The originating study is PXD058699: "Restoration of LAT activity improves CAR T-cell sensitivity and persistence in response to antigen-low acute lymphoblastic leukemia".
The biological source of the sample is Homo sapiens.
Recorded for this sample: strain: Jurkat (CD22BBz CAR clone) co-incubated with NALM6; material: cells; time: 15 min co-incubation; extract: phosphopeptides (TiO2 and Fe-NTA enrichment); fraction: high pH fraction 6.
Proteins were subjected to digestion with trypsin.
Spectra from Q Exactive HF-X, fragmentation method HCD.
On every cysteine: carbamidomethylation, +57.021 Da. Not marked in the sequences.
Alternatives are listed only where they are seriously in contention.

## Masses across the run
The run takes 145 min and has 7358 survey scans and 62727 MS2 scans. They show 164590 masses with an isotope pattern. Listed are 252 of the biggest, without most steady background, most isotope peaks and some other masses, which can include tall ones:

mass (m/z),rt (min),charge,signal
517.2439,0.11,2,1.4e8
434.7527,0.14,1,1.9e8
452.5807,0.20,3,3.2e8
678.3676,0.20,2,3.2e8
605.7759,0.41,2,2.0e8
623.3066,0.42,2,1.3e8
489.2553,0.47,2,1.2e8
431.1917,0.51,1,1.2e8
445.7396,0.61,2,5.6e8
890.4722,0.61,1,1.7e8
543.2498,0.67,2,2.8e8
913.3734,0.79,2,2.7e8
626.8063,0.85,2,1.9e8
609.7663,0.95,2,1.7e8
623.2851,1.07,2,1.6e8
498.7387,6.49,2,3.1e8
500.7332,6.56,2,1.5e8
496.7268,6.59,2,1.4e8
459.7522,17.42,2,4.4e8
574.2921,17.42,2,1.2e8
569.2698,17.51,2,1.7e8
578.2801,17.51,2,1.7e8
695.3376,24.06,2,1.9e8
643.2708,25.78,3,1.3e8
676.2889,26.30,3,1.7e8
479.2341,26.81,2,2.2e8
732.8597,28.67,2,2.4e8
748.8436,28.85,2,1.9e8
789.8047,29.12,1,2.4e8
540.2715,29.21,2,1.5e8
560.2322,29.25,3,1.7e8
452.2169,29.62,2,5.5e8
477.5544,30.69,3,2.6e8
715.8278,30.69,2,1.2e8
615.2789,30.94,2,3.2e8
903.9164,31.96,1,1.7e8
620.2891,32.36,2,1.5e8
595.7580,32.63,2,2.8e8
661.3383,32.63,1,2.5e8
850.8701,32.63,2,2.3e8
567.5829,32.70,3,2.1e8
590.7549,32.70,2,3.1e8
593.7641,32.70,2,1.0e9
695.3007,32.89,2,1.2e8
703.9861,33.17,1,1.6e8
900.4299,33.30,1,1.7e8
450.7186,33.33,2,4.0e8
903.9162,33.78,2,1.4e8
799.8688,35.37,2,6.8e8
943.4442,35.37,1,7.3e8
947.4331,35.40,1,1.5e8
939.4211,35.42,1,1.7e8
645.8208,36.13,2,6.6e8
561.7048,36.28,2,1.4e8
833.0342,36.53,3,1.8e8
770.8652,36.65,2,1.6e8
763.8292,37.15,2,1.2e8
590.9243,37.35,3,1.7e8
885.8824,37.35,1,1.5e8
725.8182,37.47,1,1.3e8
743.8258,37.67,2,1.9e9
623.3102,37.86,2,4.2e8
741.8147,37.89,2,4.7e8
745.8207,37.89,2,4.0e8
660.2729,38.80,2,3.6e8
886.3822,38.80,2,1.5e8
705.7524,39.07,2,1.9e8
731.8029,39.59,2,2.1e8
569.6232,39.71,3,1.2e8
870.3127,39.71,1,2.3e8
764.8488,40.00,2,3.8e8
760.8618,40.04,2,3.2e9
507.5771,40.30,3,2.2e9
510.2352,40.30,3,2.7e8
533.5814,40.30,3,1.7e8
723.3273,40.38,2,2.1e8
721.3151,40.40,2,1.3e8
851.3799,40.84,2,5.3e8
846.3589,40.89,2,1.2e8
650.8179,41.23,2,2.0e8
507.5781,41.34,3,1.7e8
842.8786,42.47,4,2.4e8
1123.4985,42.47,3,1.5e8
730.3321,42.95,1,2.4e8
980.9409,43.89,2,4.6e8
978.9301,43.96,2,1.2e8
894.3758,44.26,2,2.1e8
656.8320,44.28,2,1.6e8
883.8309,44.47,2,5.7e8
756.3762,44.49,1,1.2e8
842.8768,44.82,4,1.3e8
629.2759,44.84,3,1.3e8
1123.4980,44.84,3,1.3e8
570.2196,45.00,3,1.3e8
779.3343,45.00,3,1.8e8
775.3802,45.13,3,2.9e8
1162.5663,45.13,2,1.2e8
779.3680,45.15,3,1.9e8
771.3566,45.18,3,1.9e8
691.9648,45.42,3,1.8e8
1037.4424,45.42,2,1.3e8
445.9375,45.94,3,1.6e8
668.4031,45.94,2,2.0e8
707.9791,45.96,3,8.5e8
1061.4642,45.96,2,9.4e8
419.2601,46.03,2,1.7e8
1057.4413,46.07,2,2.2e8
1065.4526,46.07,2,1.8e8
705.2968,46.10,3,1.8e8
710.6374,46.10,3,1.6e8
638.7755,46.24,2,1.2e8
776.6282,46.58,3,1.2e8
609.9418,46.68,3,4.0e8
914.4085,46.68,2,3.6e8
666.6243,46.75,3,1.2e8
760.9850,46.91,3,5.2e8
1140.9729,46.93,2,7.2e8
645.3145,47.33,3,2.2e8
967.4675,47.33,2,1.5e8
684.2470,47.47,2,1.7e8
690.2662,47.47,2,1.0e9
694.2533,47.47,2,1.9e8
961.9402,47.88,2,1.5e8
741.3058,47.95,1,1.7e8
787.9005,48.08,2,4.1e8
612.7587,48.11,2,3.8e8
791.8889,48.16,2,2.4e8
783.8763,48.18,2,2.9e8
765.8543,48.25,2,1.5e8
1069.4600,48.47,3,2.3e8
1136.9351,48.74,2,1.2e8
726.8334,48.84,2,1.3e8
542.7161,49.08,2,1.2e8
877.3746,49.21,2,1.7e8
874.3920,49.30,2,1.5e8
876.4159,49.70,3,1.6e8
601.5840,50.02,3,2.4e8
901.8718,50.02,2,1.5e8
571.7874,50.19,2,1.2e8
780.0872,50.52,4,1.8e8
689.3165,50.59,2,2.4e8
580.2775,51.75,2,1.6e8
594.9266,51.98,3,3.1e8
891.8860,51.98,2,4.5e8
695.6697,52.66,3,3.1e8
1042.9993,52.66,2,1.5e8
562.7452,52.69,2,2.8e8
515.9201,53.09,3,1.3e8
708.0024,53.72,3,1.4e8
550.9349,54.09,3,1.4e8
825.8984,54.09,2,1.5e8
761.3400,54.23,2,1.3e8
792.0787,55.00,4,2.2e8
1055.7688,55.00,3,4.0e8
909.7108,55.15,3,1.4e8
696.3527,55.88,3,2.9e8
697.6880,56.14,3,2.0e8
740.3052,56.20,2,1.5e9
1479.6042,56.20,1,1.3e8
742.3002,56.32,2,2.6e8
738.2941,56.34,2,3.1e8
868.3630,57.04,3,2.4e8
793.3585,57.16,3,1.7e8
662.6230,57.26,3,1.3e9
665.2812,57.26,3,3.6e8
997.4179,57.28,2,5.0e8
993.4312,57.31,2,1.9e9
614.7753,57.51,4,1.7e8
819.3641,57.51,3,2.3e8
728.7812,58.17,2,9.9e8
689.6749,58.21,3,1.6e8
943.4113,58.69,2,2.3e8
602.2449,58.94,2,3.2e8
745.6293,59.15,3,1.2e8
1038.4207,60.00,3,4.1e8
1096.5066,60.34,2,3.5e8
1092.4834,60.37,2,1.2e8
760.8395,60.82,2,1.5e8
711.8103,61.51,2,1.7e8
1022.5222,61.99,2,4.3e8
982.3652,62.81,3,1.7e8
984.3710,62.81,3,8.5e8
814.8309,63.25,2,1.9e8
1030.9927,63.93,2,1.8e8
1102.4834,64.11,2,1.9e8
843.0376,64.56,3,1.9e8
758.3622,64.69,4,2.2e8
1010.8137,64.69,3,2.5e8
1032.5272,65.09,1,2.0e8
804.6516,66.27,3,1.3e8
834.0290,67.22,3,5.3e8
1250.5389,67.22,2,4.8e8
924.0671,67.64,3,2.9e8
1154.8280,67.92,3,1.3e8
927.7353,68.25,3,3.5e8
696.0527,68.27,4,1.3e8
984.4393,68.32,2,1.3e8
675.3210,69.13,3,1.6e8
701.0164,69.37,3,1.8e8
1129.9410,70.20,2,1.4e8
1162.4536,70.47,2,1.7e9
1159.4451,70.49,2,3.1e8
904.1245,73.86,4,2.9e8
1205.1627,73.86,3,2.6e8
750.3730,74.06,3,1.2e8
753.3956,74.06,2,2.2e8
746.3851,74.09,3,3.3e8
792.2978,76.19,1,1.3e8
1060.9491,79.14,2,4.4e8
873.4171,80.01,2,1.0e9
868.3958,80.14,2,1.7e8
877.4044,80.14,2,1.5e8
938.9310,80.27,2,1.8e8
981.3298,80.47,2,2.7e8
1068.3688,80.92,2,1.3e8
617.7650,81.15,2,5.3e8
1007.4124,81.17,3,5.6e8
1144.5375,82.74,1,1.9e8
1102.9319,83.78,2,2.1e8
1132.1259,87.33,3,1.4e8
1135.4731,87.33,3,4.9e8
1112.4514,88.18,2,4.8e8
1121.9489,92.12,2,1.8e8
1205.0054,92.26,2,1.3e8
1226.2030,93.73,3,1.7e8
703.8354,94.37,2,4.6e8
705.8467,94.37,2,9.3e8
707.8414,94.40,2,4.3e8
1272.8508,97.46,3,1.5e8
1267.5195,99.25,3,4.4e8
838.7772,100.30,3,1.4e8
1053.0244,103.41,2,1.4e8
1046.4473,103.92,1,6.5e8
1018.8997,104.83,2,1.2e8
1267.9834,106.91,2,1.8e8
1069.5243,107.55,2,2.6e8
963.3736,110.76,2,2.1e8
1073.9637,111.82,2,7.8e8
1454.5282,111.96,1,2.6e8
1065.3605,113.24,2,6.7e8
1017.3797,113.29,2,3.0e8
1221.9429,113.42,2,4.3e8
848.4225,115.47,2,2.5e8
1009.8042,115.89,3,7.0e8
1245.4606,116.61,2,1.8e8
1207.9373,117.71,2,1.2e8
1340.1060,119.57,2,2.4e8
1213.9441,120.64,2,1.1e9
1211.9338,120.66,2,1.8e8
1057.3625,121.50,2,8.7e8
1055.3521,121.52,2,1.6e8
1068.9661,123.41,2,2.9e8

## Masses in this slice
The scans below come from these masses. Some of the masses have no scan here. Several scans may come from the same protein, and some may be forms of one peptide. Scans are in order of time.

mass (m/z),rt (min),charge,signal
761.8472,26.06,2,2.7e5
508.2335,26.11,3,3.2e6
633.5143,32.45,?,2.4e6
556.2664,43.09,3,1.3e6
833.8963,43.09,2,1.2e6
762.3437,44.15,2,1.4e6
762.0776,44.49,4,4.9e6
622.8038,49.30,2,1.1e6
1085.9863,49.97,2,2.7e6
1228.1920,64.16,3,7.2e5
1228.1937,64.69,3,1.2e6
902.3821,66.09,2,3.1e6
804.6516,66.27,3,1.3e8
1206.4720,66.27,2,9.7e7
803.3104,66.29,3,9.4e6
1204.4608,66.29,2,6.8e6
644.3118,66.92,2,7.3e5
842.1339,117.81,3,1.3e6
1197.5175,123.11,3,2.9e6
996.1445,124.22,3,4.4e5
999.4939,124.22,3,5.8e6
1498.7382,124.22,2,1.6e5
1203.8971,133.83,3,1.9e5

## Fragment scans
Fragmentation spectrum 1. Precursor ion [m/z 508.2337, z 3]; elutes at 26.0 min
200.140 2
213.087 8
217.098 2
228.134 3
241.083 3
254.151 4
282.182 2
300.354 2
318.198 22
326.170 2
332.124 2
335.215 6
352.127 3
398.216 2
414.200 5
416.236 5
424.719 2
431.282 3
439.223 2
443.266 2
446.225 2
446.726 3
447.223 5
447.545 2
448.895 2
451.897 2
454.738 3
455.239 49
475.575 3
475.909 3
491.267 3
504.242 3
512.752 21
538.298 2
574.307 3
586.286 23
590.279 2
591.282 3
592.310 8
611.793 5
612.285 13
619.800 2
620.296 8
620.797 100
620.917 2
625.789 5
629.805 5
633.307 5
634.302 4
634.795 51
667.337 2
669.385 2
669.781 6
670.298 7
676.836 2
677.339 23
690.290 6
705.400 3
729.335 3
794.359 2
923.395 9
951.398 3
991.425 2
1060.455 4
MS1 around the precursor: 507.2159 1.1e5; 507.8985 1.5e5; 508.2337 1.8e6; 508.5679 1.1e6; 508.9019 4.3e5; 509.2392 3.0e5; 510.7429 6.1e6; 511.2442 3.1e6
Likeliest peptide: ALS[+79.9663]FDNR[+6.0201]GEEHR[+6.0201], 99%
Peaks accounted for:
318.198 → y2+
633.307 → y5+
398.216 → y6++
455.239 → y7++
512.752 → y8++
586.286 → y9++
669.781 → y10++
352.127 → b3+
446.726 → y7-NH3++
504.242 → y8-NH3++
620.797 → y10-H3PO4++
677.339 → y11-H3PO4++
254.151 → b3-H3PO4+
475.575 → prec-H3PO4+++
475.909 → prec-H3PO4+++ iso1

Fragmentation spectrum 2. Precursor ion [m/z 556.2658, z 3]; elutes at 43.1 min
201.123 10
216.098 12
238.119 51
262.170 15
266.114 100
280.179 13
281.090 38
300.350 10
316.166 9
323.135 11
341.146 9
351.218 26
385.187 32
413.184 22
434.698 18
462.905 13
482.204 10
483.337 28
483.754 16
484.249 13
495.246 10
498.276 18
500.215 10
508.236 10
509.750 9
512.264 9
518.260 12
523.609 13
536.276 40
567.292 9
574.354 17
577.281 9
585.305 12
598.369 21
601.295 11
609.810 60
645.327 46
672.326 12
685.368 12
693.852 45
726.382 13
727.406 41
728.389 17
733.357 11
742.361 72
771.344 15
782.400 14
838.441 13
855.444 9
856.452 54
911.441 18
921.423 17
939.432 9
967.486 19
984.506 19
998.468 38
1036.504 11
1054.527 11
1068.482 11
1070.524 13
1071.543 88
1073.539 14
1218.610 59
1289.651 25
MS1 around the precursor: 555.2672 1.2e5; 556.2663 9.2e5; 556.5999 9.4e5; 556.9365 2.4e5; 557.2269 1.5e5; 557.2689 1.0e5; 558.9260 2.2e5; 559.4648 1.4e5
Likeliest peptide: LS[+79.9663]PAFSQEEDK[+4.0251]AEK[+4.0251], 99%
Peaks accounted for:
280.179 → y2+
351.218 → y3+
483.337 → y4+
598.369 → y5+
727.406 → y6+
856.452 → y7+
984.506 → y8+
1071.543 → y9+
536.276 → y9++
1218.610 → y10+
609.810 → y10++
1289.651 → y11+
645.327 → y11++
693.852 → y12++
462.905 → y12+++
281.090 → b2+
262.170 → y2-H2O+
838.441 → y7-H2O+
967.486 → y8-NH3+
483.754 → y8-H2O++
484.249 → y8-NH3++
1054.527 → y9-NH3+
601.295 → y10-NH3++
498.276 → b5-H3PO4+
585.305 → b6-H3PO4+
523.609 → prec-H3PO4+++
216.098 → SQ internal
316.166 → PAF internal

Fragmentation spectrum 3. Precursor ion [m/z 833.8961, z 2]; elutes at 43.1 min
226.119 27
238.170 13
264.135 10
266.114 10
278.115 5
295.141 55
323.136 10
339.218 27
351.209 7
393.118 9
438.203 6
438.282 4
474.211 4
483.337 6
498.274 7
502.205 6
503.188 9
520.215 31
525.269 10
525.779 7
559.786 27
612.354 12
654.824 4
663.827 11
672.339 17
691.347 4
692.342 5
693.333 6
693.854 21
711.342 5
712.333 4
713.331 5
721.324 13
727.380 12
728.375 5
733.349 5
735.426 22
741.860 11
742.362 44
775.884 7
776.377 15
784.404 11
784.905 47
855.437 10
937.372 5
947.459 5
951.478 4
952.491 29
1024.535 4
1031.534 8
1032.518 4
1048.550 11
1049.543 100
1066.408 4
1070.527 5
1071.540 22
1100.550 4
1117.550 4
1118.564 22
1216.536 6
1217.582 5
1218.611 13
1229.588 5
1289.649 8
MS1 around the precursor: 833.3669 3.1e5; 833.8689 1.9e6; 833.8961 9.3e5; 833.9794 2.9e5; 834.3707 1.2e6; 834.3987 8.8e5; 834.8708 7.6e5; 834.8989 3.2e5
Same neutral mass as scan 2, at another charge and at about the same time. Recurring here: scan 2's y4+, y9+, y10+, y11+ and y12++.
Likeliest peptide: LS[+79.9663]PAFSQEEDK[+4.0251]AEK[+4.0251], 90%
Peaks accounted for:
483.337 → y4+
1071.540 → y9+
1218.611 → y10+
1289.649 → y11+
693.854 → y12++
498.274 → b5-H3PO4+
784.905 → prec-H3PO4++

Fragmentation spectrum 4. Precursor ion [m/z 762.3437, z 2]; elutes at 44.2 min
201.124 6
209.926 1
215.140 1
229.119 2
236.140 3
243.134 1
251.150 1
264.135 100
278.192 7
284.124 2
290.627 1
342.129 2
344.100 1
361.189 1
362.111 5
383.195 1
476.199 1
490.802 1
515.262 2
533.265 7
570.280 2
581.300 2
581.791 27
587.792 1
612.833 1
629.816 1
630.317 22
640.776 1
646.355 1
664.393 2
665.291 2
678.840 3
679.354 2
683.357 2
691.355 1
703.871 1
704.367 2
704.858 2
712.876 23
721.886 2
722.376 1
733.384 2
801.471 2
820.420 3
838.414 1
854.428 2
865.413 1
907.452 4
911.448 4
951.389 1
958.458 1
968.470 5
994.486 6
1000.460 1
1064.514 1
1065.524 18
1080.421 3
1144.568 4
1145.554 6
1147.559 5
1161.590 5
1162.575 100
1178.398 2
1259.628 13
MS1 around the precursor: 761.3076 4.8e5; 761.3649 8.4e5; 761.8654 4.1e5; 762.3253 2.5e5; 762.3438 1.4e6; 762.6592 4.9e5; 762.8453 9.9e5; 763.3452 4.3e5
Likeliest peptide: S[+79.9663]PPPPGGGNLGMNSR[+6.0201], 99%
Peaks accounted for:
570.280 → y5+
683.357 → y6+
854.428 → y8+
911.448 → y9+
968.470 → y10+
1065.524 → y11+
533.265 → y11++
1162.575 → y12+
581.791 → y12++
1259.628 → y13+
630.317 → y13++
678.840 → y14++
362.111 → b3+
1144.568 → y12-H2O+
1145.554 → y12-NH3+
264.135 → b3-H3PO4+
344.100 → b3-H2O+
361.189 → b4-H3PO4+
515.262 → b6-H3PO4+

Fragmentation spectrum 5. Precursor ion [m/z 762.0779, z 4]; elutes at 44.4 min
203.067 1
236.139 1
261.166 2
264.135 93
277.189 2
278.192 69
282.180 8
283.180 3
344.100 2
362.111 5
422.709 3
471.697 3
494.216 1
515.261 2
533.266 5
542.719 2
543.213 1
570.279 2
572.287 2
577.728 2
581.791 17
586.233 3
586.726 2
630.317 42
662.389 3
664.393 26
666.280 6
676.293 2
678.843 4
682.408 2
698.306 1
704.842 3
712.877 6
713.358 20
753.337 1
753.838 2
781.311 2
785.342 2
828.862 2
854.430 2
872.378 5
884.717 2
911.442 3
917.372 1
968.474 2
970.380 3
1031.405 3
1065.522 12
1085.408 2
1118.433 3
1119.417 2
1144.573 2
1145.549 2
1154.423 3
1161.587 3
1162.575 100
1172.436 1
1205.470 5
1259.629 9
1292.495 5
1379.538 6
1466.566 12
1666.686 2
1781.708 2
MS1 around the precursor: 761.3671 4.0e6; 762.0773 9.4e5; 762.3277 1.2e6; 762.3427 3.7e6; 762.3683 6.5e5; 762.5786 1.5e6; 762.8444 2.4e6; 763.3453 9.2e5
Likeliest peptide: QEM[+15.9949]GR[+6.0201]S[+79.9663]PVDSLSSSSSSYDGSDR[+6.0201]EDPR[+6.0201], 60%
Peaks accounted for:
278.192 → y2+
698.306 → y12++
785.342 → y14++
828.862 → y15++
872.378 → y16++
494.216 → b8++
261.166 → y2-NH3+
970.380 → b8-NH3+
1085.408 → b9-NH3+
542.719 → b9-H2O++
543.213 → b9-NH3++
1172.436 → b10-NH3+
586.233 → b10-H2O++
586.726 → b10-NH3++

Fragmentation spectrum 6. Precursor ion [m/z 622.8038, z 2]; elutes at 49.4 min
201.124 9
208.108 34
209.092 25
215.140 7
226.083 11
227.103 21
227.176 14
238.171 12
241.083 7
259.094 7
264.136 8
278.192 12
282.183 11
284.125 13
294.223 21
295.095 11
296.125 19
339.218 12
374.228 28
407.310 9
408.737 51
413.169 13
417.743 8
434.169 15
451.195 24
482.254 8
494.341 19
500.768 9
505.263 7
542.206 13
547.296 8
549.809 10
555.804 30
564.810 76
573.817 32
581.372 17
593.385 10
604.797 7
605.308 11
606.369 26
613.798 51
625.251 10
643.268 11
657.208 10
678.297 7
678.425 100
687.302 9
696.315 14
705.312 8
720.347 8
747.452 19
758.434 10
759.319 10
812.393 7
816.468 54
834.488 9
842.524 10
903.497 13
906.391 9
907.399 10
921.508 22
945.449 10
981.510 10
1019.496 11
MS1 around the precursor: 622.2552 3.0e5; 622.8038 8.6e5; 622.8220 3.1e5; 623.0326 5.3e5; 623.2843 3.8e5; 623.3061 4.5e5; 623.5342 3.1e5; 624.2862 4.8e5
Likeliest peptide: QPSSS[+79.9663]PSSIIR[+6.0201], 99%
Peaks accounted for:
294.223 → y2+
407.310 → y3+
494.341 → y4+
581.372 → y5+
678.425 → y6+
1019.496 → y9+
282.183 → y5-H2O++
747.452 → y7-H3PO4+
374.228 → y7-H3PO4++
834.488 → y8-H3PO4+
417.743 → y8-H3PO4++
921.508 → y9-H3PO4+
208.108 → b2-H2O+
209.092 → b2-NH3+
296.125 → b3-NH3+
573.817 → prec-H3PO4++
613.798 → prec-H2O++

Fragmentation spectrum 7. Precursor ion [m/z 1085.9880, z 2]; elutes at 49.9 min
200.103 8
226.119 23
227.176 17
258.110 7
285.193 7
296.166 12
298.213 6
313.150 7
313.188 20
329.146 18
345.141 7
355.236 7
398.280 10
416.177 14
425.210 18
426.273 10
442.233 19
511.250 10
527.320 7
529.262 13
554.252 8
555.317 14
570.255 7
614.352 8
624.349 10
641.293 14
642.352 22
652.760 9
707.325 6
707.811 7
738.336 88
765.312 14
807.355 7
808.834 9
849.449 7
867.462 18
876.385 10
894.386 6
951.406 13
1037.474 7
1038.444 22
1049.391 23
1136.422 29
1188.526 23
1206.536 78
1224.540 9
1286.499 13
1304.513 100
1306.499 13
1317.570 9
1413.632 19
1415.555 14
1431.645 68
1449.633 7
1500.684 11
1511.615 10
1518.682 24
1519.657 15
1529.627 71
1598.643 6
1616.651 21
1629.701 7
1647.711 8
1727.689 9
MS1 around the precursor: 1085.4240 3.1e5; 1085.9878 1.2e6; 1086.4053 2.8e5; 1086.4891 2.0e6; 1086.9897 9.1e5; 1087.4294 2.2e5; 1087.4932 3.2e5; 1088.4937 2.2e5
Likeliest peptide: LIAGAESPQPASGSS[+79.9663]PSEEDR[+6.0201], 95%
Peaks accounted for:
296.166 → y2+
425.210 → y3+
554.252 → y4+
641.293 → y5+
738.336 → y6+
1049.391 → y9+
1136.422 → y10+
1304.513 → y12+
652.760 → y12++
1529.627 → y14+
765.312 → y14++
1616.651 → y15+
808.834 → y15++
227.176 → b2+
298.213 → b3+
355.236 → b4+
426.273 → b5+
555.317 → b6+
642.352 → b7+
867.462 → b9+
807.355 → y7-H3PO4+
894.386 → y8-H3PO4+
951.406 → y9-H3PO4+
1038.444 → y10-H3PO4+
1206.536 → y12-H3PO4+
1286.499 → y12-H2O+
1415.555 → y13-NH3+
1431.645 → y14-H3PO4+
1511.615 → y14-H2O+
1518.682 → y15-H3PO4+
1598.643 → y15-H2O+
1647.711 → y16-H3PO4+
1727.689 → y16-H2O+
849.449 → b9-H2O+
398.280 → a5+
527.320 → a6+
614.352 → a7+
200.103 → AGA internal
226.119 → PQ internal
258.110 → GAE internal
313.150 → SPQ internal
313.188 → IAGA internal
329.146 → AGAE internal
345.141 → GAES internal

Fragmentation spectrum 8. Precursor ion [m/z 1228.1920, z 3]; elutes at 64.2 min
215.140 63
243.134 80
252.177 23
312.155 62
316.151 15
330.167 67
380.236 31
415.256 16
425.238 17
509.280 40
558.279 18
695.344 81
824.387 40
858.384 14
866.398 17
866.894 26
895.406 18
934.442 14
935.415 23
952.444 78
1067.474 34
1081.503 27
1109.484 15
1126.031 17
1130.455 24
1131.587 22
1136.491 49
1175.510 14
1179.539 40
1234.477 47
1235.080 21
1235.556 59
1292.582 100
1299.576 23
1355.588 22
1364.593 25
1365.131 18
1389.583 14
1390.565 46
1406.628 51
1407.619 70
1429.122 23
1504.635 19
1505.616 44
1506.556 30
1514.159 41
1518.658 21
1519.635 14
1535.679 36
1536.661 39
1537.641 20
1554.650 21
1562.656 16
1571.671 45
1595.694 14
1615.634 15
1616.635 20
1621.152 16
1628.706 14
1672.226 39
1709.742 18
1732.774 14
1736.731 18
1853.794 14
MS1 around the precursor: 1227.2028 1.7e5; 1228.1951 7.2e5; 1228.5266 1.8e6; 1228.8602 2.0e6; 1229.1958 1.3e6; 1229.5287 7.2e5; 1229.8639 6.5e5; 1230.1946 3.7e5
Likeliest peptide: LESIDGNEEESMK[+4.0251]ENSGPVENGVS[+79.9663]DQEGEEQAR[+6.0201], 99%
Peaks accounted for:
252.177 → y2+
380.236 → y3+
509.280 → y4+
695.344 → y6+
824.387 → y7+
952.444 → y8+
1067.474 → y9+
1234.477 → y10+
1390.565 → y12+
243.134 → b2+
330.167 → b3+
558.279 → b5+
858.384 → b8+
1595.694 → b14+
1709.742 → b15+
1853.794 → b17+
1175.510 → b22++
934.442 → y8-H2O+
935.415 → y8-NH3+
1136.491 → y10-H3PO4+
1235.556 → y11-H3PO4+
1292.582 → y12-H3PO4+
1406.628 → y13-H3PO4+
1535.679 → y14-H3PO4+
1615.634 → y14-H2O+
1616.635 → y14-NH3+
866.398 → y16-H3PO4++
1126.031 → y21-H3PO4++
1235.080 → y23-H3PO4++
1299.576 → y24-H3PO4++
1514.159 → y28-H3PO4++
1554.650 → y28-NH3++
1571.671 → y29-H3PO4++
312.155 → b3-H2O+
425.238 → b4-H2O+
215.140 → a2+
316.151 → SID internal
866.894 → y16-H3PO4++ iso1
1407.619 → y13-H3PO4+ iso1

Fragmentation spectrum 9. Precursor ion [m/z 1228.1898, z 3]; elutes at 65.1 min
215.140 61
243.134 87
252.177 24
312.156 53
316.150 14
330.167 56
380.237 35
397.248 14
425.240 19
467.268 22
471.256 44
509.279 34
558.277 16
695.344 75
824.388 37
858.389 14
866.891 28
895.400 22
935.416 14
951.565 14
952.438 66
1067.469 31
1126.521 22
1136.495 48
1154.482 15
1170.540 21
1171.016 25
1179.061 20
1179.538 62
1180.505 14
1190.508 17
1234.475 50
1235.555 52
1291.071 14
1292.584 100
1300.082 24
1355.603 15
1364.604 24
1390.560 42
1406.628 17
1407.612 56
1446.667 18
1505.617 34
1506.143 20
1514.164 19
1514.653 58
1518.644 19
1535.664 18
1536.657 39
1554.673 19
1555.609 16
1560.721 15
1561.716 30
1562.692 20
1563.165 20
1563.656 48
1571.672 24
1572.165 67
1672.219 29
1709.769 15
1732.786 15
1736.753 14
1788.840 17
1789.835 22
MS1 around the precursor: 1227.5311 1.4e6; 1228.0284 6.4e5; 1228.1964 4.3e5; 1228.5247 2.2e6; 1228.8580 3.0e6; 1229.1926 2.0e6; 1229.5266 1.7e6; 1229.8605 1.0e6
The same precursor as scan 8. Shared peaks include that scan's y3+, y4+, y6+, y7+, y8+, y9+, y10+ and y12+.
Likeliest peptide: LESIDGNEEESMK[+4.0251]ENSGPVENGVS[+79.9663]DQEGEEQAR[+6.0201], 99%
Peaks accounted for:
252.177 → y2+
380.237 → y3+
509.279 → y4+
695.344 → y6+
824.388 → y7+
952.438 → y8+
1067.469 → y9+
1234.475 → y10+
1390.560 → y12+
1563.165 → y28++
1190.508 → y32+++
243.134 → b2+
330.167 → b3+
558.277 → b5+
858.389 → b8+
1709.769 → b15+
935.416 → y8-NH3+
1136.495 → y10-H3PO4+
1235.555 → y11-H3PO4+
1292.584 → y12-H3PO4+
1406.628 → y13-H3PO4+
1535.664 → y14-H3PO4+
1514.164 → y28-H3PO4++
1571.672 → y29-H3PO4++
312.156 → b3-H2O+
425.240 → b4-H2O+
215.140 → a2+
316.150 → SID internal
1514.653 → y28-H3PO4++ iso1
1563.656 → y28++ iso1
1572.165 → y29-H3PO4++ iso1

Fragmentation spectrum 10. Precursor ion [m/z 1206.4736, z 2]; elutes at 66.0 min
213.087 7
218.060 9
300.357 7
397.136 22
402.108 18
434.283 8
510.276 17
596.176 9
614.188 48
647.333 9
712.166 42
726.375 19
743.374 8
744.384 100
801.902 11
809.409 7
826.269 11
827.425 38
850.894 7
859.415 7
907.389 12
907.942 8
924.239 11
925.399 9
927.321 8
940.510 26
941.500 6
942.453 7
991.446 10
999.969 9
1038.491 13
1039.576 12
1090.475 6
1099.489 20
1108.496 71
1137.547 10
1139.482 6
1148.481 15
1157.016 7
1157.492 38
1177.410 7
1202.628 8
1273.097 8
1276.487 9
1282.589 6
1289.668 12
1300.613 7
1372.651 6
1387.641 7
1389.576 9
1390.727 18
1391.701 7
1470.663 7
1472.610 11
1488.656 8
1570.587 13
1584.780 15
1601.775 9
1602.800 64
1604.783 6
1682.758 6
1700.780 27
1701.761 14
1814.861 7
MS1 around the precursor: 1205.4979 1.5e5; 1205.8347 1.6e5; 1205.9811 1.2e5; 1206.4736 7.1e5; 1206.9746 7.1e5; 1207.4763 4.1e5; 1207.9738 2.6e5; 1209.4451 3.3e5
Likeliest peptide: GCDS[+79.9663]PDPDTSYVLT[+79.9663]PHTEEK[+4.0251], 99%
Peaks accounted for:
510.276 → y4+
647.333 → y5+
744.384 → y6+
925.399 → y7+
1038.491 → y8+
1137.547 → y9+
1300.613 → y10+
1387.641 → y11+
1700.780 → y14+
850.894 → y14++
218.060 → b2+
712.166 → b6+
924.239 → b8+
726.375 → y6-H2O+
827.425 → y7-H3PO4+
907.389 → y7-H2O+
940.510 → y8-H3PO4+
1039.576 → y9-H3PO4+
1202.628 → y10-H3PO4+
1282.589 → y10-H2O+
1289.668 → y11-H3PO4+
1390.727 → y12-H3PO4+
1470.663 → y12-H2O+
1602.800 → y14-H3PO4+
1682.758 → y14-H2O+
801.902 → y14-H3PO4++
859.415 → y15-H3PO4++
1814.861 → y16-H3PO4+
907.942 → y16-H3PO4++
991.446 → y17-H3PO4++
402.108 → b4-H3PO4+
614.188 → b6-H3PO4+
826.269 → b8-H3PO4+
927.321 → b9-H3PO4+
1177.410 → b11-H3PO4+
1276.487 → b12-H3PO4+
1389.576 → b13-H3PO4+
1570.587 → b14-H3PO4+
1157.492 → prec-H3PO4++
213.087 → PD internal

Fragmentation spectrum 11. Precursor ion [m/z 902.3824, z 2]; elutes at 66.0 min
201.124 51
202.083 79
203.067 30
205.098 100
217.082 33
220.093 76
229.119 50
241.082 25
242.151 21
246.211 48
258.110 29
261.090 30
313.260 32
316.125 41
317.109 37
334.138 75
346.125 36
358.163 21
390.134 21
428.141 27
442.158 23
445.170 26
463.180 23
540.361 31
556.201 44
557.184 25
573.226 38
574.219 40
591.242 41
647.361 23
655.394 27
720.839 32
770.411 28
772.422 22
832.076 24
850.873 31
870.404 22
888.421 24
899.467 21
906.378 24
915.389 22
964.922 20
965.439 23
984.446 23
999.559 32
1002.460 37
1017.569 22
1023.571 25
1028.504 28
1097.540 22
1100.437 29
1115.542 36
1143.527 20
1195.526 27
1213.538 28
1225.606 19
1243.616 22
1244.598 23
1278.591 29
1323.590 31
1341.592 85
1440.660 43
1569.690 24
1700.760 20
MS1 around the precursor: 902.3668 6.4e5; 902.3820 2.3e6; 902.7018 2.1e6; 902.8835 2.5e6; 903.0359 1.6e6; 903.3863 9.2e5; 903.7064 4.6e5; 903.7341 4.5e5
Likeliest peptide: LK[+4.0251]S[+79.9663]STS[+79.9663]FANIQENSN, 25%; or LK[+4.0251]SS[+79.9663]TS[+79.9663]FANIQENSN, 25%; or LK[+4.0251]SST[+79.9663]S[+79.9663]FANIQENSN, 20%; or LK[+4.0251]S[+79.9663]S[+79.9663]TSFANIQENSN, 15%
The fragments leave the site open.
Peaks accounted for under the best match:
220.093 → y2+
334.138 → y3+
463.180 → y4+
591.242 → y5+
246.211 → b2+
1100.437 → b9+
1213.538 → b10+
1341.592 → b11+
202.083 → y2-H2O+
203.067 → y2-NH3+
316.125 → y3-H2O+
317.109 → y3-NH3+
445.170 → y4-H2O+
573.226 → y5-H2O+
574.219 → y5-NH3+
888.421 → b8-H3PO4+
1002.460 → b9-H3PO4+
1115.542 → b10-H3PO4+
1195.526 → b10-H2O+
1243.616 → b11-H3PO4+
1323.590 → b11-H2O+
242.151 → IQ internal
258.110 → QE internal

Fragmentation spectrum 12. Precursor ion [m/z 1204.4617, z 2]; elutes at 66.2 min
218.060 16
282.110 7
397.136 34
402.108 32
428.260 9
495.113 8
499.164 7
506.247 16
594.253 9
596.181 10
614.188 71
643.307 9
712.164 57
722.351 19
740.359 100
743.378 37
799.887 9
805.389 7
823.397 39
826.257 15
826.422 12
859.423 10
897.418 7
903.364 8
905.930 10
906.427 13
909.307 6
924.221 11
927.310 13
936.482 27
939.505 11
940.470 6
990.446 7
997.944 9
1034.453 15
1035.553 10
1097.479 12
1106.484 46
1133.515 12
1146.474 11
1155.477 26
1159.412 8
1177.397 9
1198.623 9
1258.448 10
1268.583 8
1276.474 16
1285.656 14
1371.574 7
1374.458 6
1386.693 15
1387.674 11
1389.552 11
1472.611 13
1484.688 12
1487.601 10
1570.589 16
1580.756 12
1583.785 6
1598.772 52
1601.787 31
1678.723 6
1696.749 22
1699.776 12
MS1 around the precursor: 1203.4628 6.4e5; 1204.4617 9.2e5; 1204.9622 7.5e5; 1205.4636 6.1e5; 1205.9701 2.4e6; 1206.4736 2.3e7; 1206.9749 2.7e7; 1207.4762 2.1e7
Compared with scan 10, this peptide measures about 4.02 Da lighter. Shared peaks include that scan's b2+ and b6+. Moved by the same mass: scan 10's y4+ to 506.247, y5+ to 643.307, y6+ to 740.359, y8+ to 1034.453, y9+ to 1133.515.
Likeliest peptide: GCDS[+79.9663]PDPDTSYVLT[+79.9663]PHTEEK, 99%
Peaks accounted for:
506.247 → y4+
643.307 → y5+
740.359 → y6+
1034.453 → y8+
1133.515 → y9+
1696.749 → y14+
218.060 → b2+
712.164 → b6+
1374.458 → b12+
722.351 → y6-H2O+
823.397 → y7-H3PO4+
903.364 → y7-H2O+
936.482 → y8-H3PO4+
1035.553 → y9-H3PO4+
1198.623 → y10-H3PO4+
1285.656 → y11-H3PO4+
1386.693 → y12-H3PO4+
1598.772 → y14-H3PO4+
1678.723 → y14-H2O+
799.887 → y14-H3PO4++
905.930 → y16-H3PO4++
402.108 → b4-H3PO4+
499.164 → b5-H3PO4+
614.188 → b6-H3PO4+
927.310 → b9-H3PO4+
1276.474 → b12-H3PO4+
1389.552 → b13-H3PO4+
1570.589 → b14-H3PO4+
1155.477 → prec-H3PO4++
495.113 → DS[+79.9663]PD internal
594.253 → PHTEE internal
906.427 → y16-H3PO4++ iso1

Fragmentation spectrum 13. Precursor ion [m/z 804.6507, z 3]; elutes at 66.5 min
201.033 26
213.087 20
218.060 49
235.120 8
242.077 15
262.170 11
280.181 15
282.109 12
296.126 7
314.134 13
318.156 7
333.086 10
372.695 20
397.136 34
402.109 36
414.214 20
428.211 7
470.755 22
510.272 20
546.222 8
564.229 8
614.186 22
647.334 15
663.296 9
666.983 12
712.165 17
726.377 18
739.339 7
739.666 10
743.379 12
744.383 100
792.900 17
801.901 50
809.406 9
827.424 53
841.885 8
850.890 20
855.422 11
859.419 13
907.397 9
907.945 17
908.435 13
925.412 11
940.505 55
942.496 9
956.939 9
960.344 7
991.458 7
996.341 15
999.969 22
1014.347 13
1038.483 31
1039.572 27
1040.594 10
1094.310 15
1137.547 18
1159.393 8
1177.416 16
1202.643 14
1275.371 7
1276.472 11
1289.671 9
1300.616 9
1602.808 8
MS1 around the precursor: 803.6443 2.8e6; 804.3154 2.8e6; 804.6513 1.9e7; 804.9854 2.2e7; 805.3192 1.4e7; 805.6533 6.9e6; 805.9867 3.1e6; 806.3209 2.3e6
Same neutral mass as scan 10, in a different charge state and at about the same time. Shared peaks include scan 10's b6+, y4+, y5+, y6+, y8+, y9+, y10+ and y14++.
Likeliest peptide: GCDS[+79.9663]PDPDTSYVLT[+79.9663]PHTEEK[+4.0251], 99%
Peaks accounted for:
280.181 → y2+
510.272 → y4+
647.334 → y5+
744.383 → y6+
372.695 → y6++
1038.483 → y8+
1137.547 → y9+
1300.616 → y10+
850.890 → y14++
956.939 → y16++
218.060 → b2+
333.086 → b3+
712.165 → b6+
262.170 → y2-H2O+
726.377 → y6-H2O+
827.424 → y7-H3PO4+
414.214 → y7-H3PO4++
940.505 → y8-H3PO4+
470.755 → y8-H3PO4++
1039.572 → y9-H3PO4+
1202.643 → y10-H3PO4+
1289.671 → y11-H3PO4+
1602.808 → y14-H3PO4+
801.901 → y14-H3PO4++
841.885 → y14-H2O++
859.419 → y15-H3PO4++
907.945 → y16-H3PO4++
402.109 → b4-H3PO4+
614.186 → b6-H3PO4+
1014.347 → b10-H3PO4+
1094.310 → b10-H2O+
1177.416 → b11-H3PO4+
1276.472 → b12-H3PO4+
213.087 → PD internal
235.120 → PH internal
296.126 → PDT-H2O internal
314.134 → PDT internal
564.229 → PDTSY internal
663.296 → PDTSYV internal

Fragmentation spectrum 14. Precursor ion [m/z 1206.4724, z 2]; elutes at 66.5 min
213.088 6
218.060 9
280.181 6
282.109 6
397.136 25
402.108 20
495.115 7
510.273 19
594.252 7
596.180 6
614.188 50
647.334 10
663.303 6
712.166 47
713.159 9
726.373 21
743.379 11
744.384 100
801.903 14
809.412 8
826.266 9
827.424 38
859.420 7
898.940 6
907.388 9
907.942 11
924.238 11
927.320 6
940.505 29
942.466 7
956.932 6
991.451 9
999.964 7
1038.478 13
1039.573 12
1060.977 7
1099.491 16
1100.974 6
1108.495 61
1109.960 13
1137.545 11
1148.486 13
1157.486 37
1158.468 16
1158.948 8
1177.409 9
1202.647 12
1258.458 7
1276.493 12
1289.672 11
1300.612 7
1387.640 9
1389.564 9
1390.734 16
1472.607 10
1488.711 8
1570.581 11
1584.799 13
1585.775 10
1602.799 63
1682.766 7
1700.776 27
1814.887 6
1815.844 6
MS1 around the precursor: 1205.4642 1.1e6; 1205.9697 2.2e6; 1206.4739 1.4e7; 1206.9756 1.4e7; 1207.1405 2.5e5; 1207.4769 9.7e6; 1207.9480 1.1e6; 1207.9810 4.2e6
The same neutral mass as scan 13, at another charge and at about the same time. Shared peaks include that scan's y2+, y4+, y5+, y6+, y8+, y9+, y10+ and y16++.
Likeliest peptide: GCDS[+79.9663]PDPDTSYVLT[+79.9663]PHTEEK[+4.0251], 99%
Peaks accounted for:
280.181 → y2+
510.273 → y4+
647.334 → y5+
744.384 → y6+
1038.478 → y8+
1137.545 → y9+
1300.612 → y10+
1387.640 → y11+
1488.711 → y12+
1700.776 → y14+
956.932 → y16++
218.060 → b2+
712.166 → b6+
924.238 → b8+
726.373 → y6-H2O+
827.424 → y7-H3PO4+
907.388 → y7-H2O+
940.505 → y8-H3PO4+
1039.573 → y9-H3PO4+
1202.647 → y10-H3PO4+
1289.672 → y11-H3PO4+
1390.734 → y12-H3PO4+
1602.799 → y14-H3PO4+
1682.766 → y14-H2O+
801.903 → y14-H3PO4++
859.420 → y15-H3PO4++
1814.887 → y16-H3PO4+
907.942 → y16-H3PO4++
991.451 → y17-H3PO4++
402.108 → b4-H3PO4+
614.188 → b6-H3PO4+
826.266 → b8-H3PO4+
927.320 → b9-H3PO4+
1177.409 → b11-H3PO4+
1276.493 → b12-H3PO4+
1389.564 → b13-H3PO4+
1570.581 → b14-H3PO4+
1157.486 → prec-H3PO4++
213.088 → PD internal
495.115 → DS[+79.9663]PD internal
594.252 → PHTEE internal
663.303 → PDTSYV internal

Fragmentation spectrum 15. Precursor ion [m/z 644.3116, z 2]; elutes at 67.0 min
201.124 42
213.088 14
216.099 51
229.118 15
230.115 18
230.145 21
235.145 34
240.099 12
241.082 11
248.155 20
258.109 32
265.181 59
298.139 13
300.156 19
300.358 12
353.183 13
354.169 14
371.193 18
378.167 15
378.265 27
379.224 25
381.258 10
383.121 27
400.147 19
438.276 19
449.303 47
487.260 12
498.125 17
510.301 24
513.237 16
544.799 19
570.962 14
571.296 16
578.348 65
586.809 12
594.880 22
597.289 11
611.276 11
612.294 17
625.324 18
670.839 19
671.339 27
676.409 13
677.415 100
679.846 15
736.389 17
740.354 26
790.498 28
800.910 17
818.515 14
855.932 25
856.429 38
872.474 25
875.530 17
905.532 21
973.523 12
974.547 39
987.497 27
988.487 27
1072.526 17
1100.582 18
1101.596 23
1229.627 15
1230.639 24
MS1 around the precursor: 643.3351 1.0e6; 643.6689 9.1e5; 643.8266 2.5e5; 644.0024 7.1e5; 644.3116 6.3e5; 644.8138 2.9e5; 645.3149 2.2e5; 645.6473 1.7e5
Likeliest peptide: TNS[+79.9663]DIVEALNK[+4.0251], 99%
Peaks accounted for:
265.181 → y2+
378.265 → y3+
449.303 → y4+
578.348 → y5+
677.415 → y6+
790.498 → y7+
905.532 → y8+
1072.526 → y9+
216.099 → b2+
498.125 → b4+
248.155 → y2-NH3+
974.547 → y9-H3PO4+
544.799 → y10-H3PO4++
400.147 → b4-H3PO4+
513.237 → b5-H3PO4+
612.294 → b6-H3PO4+
300.156 → VEA internal

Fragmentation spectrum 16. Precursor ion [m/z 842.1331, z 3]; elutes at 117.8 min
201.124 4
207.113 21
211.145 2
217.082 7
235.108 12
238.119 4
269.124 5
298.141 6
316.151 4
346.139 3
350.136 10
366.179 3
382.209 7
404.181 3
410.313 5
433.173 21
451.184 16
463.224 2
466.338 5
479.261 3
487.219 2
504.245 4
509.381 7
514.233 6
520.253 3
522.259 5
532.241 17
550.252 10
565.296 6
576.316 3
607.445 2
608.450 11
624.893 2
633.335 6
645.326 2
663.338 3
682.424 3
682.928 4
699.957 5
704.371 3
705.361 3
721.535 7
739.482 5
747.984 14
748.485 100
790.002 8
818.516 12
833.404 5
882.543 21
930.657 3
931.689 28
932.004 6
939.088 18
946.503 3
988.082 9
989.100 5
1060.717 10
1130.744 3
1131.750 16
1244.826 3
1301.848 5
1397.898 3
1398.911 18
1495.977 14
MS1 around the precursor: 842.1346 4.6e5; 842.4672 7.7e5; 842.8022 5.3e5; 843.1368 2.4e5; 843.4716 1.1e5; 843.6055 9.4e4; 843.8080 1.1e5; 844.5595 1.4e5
Likeliest peptide: SFDTVIGAGT[+79.9663]PPGLAEPLLVVR[+6.0201]PK[+4.0251], 99%
Peaks accounted for:
410.313 → y3+
509.381 → y4+
608.450 → y5+
721.535 → y6+
466.338 → y8++
1060.717 → y9+
1131.750 → y10+
1244.826 → y11+
1301.848 → y12+
1398.911 → y13+
699.957 → y13++
748.485 → y14++
988.082 → y19++
235.108 → b2+
350.136 → b3+
451.184 → b4+
550.252 → b5+
663.338 → b6+
739.482 → y14-H2O++
790.002 → y15-H3PO4++
818.516 → y16-H3PO4++
882.543 → y18-H3PO4++
939.088 → y19-H3PO4++
433.173 → b4-H2O+
532.241 → b5-H2O+
645.326 → b6-H2O+
207.113 → a2+
522.259 → a5+
201.124 → TV internal
211.145 → PL internal
217.082 → DT internal
298.141 → AEP internal
316.151 → DTV internal
565.296 → PPGLAE internal

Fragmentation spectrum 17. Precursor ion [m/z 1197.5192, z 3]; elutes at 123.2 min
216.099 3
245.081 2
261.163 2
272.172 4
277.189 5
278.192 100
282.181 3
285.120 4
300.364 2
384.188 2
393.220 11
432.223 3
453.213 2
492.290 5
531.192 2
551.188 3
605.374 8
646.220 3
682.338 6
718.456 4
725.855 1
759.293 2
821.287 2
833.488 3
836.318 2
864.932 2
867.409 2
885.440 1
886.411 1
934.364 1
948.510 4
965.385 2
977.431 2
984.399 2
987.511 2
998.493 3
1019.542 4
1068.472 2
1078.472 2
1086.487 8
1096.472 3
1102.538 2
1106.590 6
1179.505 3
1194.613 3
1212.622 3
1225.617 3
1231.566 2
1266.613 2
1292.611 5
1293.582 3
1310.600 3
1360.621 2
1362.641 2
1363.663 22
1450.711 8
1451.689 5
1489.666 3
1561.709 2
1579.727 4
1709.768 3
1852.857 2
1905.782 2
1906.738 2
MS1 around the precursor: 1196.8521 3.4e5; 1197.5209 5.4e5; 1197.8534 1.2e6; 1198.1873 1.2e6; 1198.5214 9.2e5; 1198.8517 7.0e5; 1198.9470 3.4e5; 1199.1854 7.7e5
Likeliest peptide: SQS[+79.9663]VS[+79.9663]PTSFLTISNEGSEESPCSADDLLVDPR[+6.0201], 55%; or SQS[+79.9663]VSPTS[+79.9663]FLTISNEGSEESPCSADDLLVDPR[+6.0201], 10%; or SQSVS[+79.9663]PTS[+79.9663]FLTISNEGSEESPCSADDLLVDPR[+6.0201], 10%; or S[+79.9663]QSVS[+79.9663]PTSFLTISNEGSEESPCSADDLLVDPR[+6.0201], 5%
The fragments leave the site open.
Peaks accounted for under the best match:
278.192 → y2+
393.220 → y3+
492.290 → y4+
605.374 → y5+
718.456 → y6+
833.488 → y7+
948.510 → y8+
1019.542 → y9+
1106.590 → y10+
1266.613 → y11+
1363.663 → y12+
682.338 → y12++
1450.711 → y13+
725.855 → y13++
1579.727 → y14+
1852.857 → y17+
216.099 → b2+
261.163 → y2-NH3+
1561.709 → y14-H2O+
285.120 → b3-H3PO4+
384.188 → b4-H3PO4+
551.188 → b5-H3PO4+
836.318 → b8-H3PO4+
1096.472 → b10-H3PO4+
1310.600 → b12-H3PO4+
531.192 → PCSAD internal
646.220 → PCSADD internal

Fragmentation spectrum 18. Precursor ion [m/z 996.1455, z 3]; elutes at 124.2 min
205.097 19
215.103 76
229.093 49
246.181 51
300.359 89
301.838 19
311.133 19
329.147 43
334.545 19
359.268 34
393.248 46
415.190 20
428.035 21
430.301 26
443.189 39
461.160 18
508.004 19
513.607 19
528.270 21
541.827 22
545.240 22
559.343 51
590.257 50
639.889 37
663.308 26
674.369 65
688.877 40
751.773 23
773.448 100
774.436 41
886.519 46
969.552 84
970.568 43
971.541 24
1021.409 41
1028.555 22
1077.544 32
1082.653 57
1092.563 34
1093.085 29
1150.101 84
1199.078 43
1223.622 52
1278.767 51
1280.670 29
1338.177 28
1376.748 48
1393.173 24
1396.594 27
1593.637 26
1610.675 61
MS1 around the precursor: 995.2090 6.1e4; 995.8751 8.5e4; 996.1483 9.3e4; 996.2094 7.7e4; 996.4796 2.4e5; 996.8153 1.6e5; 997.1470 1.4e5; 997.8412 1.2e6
Likeliest peptide: DVNNFDQDFTREEPVLT[+79.9663]LVDEAIVK, 99%
Peaks accounted for:
246.181 → y2+
359.268 → y3+
430.301 → y4+
559.343 → y5+
674.369 → y6+
773.448 → y7+
886.519 → y8+
1376.748 → y12+
688.877 → y12++
1077.544 → y18++
1199.078 → y20++
215.103 → b2+
329.147 → b3+
443.189 → b4+
590.257 → b5+
1610.675 → b13+
969.552 → y9-H3PO4+
1082.653 → y10-H3PO4+
541.827 → y10-H3PO4++
1278.767 → y12-H3PO4+
639.889 → y12-H3PO4++
1028.555 → y18-H3PO4++
1150.101 → y20-H3PO4++
1223.622 → y21-H3PO4++
1280.670 → y22-H3PO4++
311.133 → b3-H2O+
1593.637 → b13-NH3+
229.093 → NN internal

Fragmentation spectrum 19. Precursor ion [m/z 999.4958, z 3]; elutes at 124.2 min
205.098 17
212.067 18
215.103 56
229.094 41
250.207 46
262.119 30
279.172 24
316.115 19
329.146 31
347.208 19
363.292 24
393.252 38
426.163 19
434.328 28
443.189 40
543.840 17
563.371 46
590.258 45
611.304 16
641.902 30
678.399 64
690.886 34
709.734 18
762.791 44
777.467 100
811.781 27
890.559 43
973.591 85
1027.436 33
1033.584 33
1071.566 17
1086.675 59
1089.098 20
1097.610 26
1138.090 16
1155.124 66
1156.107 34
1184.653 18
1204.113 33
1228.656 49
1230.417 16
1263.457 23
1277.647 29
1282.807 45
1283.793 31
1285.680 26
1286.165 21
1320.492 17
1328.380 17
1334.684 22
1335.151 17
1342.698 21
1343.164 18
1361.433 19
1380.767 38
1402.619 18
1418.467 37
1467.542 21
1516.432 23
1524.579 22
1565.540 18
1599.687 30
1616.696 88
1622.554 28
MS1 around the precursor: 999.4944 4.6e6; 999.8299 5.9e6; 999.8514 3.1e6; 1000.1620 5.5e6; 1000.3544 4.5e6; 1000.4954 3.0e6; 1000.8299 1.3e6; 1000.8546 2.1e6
Relative to scan 18, this peptide measures about 10.05 Da heavier. Recurring here: that scan's b2+, b3+, b4+ and b5+. Moved by the same mass, divided by the ion's charge: that scan's y20++ to 1204.113.
Likeliest peptide: DVNNFDQDFTR[+6.0201]EEPVLT[+79.9663]LVDEAIVK[+4.0251], 99%
Peaks accounted for:
250.207 → y2+
363.292 → y3+
434.328 → y4+
563.371 → y5+
678.399 → y6+
777.467 → y7+
890.559 → y8+
1071.566 → y9+
1184.653 → y10+
1380.767 → y12+
690.886 → y12++
1204.113 → y20++
1277.647 → y21++
215.103 → b2+
329.146 → b3+
443.189 → b4+
590.258 → b5+
1616.696 → b13+
973.591 → y9-H3PO4+
1086.675 → y10-H3PO4+
543.840 → y10-H3PO4++
641.902 → y12-H3PO4++
1033.584 → y18-H3PO4++
1097.610 → y19-H3PO4++
1138.090 → y19-NH3++
1155.124 → y20-H3PO4++
1228.656 → y21-H3PO4++
1285.680 → y22-H3PO4++
1342.698 → y23-H3PO4++
426.163 → b4-NH3+
229.094 → NN internal
262.119 → NF internal
316.115 → DEA internal

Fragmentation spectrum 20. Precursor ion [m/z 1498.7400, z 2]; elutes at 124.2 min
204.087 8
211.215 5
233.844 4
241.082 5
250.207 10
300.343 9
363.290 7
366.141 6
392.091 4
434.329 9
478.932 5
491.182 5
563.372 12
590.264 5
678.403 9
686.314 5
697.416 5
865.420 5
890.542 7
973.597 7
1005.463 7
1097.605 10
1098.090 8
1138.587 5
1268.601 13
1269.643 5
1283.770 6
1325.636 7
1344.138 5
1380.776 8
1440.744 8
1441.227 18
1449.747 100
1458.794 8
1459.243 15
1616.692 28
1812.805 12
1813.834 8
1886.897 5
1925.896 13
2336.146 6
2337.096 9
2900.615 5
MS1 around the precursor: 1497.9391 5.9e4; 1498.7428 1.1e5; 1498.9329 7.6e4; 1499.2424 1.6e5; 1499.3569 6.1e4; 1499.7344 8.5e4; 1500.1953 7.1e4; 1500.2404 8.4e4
Same neutral mass as scan 19, in a different charge state and at about the same time. The peaks in common include that scan's b13+, y2+, y3+, y4+, y5+, y6+, y8+ and y12+.
Likeliest peptide: DVNNFDQDFTR[+6.0201]EEPVLT[+79.9663]LVDEAIVK[+4.0251], 99%
Peaks accounted for:
250.207 → y2+
363.290 → y3+
434.329 → y4+
563.372 → y5+
678.403 → y6+
890.542 → y8+
1380.776 → y12+
1441.227 → y24++
590.264 → b5+
1616.692 → b13+
1812.805 → b15+
1925.896 → b16+
973.597 → y9-H3PO4+
1097.605 → y19-H3PO4++
1325.636 → y22-H2O++
2336.146 → b20-H3PO4+
1268.601 → b22-H3PO4++
1449.747 → prec-H3PO4++

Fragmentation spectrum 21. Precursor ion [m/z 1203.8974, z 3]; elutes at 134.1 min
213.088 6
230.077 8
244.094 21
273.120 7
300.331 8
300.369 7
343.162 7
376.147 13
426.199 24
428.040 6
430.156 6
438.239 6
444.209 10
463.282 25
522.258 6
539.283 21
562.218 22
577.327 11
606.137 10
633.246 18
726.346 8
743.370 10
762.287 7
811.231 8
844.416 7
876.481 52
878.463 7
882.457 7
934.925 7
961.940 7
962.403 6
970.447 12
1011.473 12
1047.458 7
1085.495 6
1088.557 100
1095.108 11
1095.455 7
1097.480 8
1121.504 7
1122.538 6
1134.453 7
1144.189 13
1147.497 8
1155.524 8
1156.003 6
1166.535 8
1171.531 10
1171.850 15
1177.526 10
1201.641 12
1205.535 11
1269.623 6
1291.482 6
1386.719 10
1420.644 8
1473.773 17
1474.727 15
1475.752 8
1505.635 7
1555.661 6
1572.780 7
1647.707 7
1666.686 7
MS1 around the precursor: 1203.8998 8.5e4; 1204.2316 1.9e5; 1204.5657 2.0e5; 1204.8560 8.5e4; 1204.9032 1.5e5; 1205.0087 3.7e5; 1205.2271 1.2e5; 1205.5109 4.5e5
Likeliest peptide: YTLENK[+4.0251]EEGSLS[+79.9663]DTEADAVSGQLPDPTTNPSAGK[+4.0251], 50%; or YTLENK[+4.0251]EEGSLSDT[+79.9663]EADAVSGQLPDPTTNPSAGK[+4.0251], 20%; or YTLENK[+4.0251]EEGS[+79.9663]LSDTEADAVSGQLPDPTTNPSAGK[+4.0251], 15%
The fragments leave the site open.
Peaks accounted for under the best match:
463.282 → y5+
577.327 → y6+
876.481 → y9+
1088.557 → y11+
1201.641 → y12+
1386.719 → y14+
1473.773 → y15+
1171.531 → y23++
882.457 → b7+
1122.538 → y23-H3PO4++
1420.644 → y28-NH3++
934.925 → b17-H3PO4++
970.447 → b18-H3PO4++
273.120 → SGQ internal

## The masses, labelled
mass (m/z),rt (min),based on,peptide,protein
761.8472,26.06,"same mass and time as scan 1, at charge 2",ALS[+79.9663]FDNR[+6.0201]GEEHR[+6.0201],PRKCE
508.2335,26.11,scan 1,ALS[+79.9663]FDNR[+6.0201]GEEHR[+6.0201],PRKCE
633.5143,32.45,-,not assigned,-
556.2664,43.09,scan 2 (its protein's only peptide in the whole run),LS[+79.9663]PAFSQEEDK[+4.0251]AEK[+4.0251],REV1 (rests on one peptide)
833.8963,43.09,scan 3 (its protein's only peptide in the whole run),LS[+79.9663]PAFSQEEDK[+4.0251]AEK[+4.0251],REV1 (rests on one peptide)
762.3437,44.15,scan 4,S[+79.9663]PPPPGGGNLGMNSR[+6.0201],MEF2A
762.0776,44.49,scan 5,QEM[+15.9949]GR[+6.0201]S[+79.9663]PVDSLSSSSSSYDGSDR[+6.0201]EDPR[+6.0201] (uncertain),"MEF2A, if the peptide is right"
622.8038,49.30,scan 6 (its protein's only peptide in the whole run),QPSSS[+79.9663]PSSIIR[+6.0201],FAM117B (rests on one peptide)
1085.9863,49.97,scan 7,LIAGAESPQPASGSS[+79.9663]PSEEDR[+6.0201],PRKCE
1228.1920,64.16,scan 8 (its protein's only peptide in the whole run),LESIDGNEEESMK[+4.0251]ENSGPVENGVS[+79.9663]DQEGEEQAR[+6.0201],GEMIN5 (rests on one peptide)
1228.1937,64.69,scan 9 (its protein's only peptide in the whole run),LESIDGNEEESMK[+4.0251]ENSGPVENGVS[+79.9663]DQEGEEQAR[+6.0201],GEMIN5 (rests on one peptide)
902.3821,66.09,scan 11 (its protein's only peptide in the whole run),LK[+4.0251]S[+79.9663]STS[+79.9663]FANIQENSN (only a guess),"OSTM1, if the peptide is right (rests on one peptide)"
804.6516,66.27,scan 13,GCDS[+79.9663]PDPDTSYVLT[+79.9663]PHTEEK[+4.0251],MEF2A
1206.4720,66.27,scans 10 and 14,GCDS[+79.9663]PDPDTSYVLT[+79.9663]PHTEEK[+4.0251],MEF2A
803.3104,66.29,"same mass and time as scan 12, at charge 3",GCDS[+79.9663]PDPDTSYVLT[+79.9663]PHTEEK,MEF2A
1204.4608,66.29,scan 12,GCDS[+79.9663]PDPDTSYVLT[+79.9663]PHTEEK,MEF2A
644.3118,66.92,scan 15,TNS[+79.9663]DIVEALNK[+4.0251],MEF2A
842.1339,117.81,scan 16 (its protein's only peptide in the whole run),SFDTVIGAGT[+79.9663]PPGLAEPLLVVR[+6.0201]PK[+4.0251],PCNX3 (rests on one peptide)
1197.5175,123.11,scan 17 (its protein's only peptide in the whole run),SQS[+79.9663]VS[+79.9663]PTSFLTISNEGSEESPCSADDLLVDPR[+6.0201] (uncertain),"FAM117B, if the peptide is right (rests on one peptide)"
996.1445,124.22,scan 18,DVNNFDQDFTREEPVLT[+79.9663]LVDEAIVK,PRKCE
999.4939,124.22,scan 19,DVNNFDQDFTR[+6.0201]EEPVLT[+79.9663]LVDEAIVK[+4.0251],PRKCE
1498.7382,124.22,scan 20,DVNNFDQDFTR[+6.0201]EEPVLT[+79.9663]LVDEAIVK[+4.0251],PRKCE
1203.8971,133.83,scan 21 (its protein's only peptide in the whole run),YTLENK[+4.0251]EEGSLS[+79.9663]DTEADAVSGQLPDPTTNPSAGK[+4.0251] (site uncertain),LRRC47 (rests on one peptide)

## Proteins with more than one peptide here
- Scans 1, 7, 18, 19 and 20: 3 peptides of Protein kinase C epsilon type (PRKCE, Q02156). These scans cover residues 323-343, 366-377 and 694-718 of its 737 residues.
- Scans 4, 10, 12, 13, 14 and 15: 3 peptides of Myocyte-specific enhancer factor 2A (MEF2A, Q02078). These scans cover residues 80-90, 95-114 and 255-269 of its 507 residues. Scan 5 may belong here too.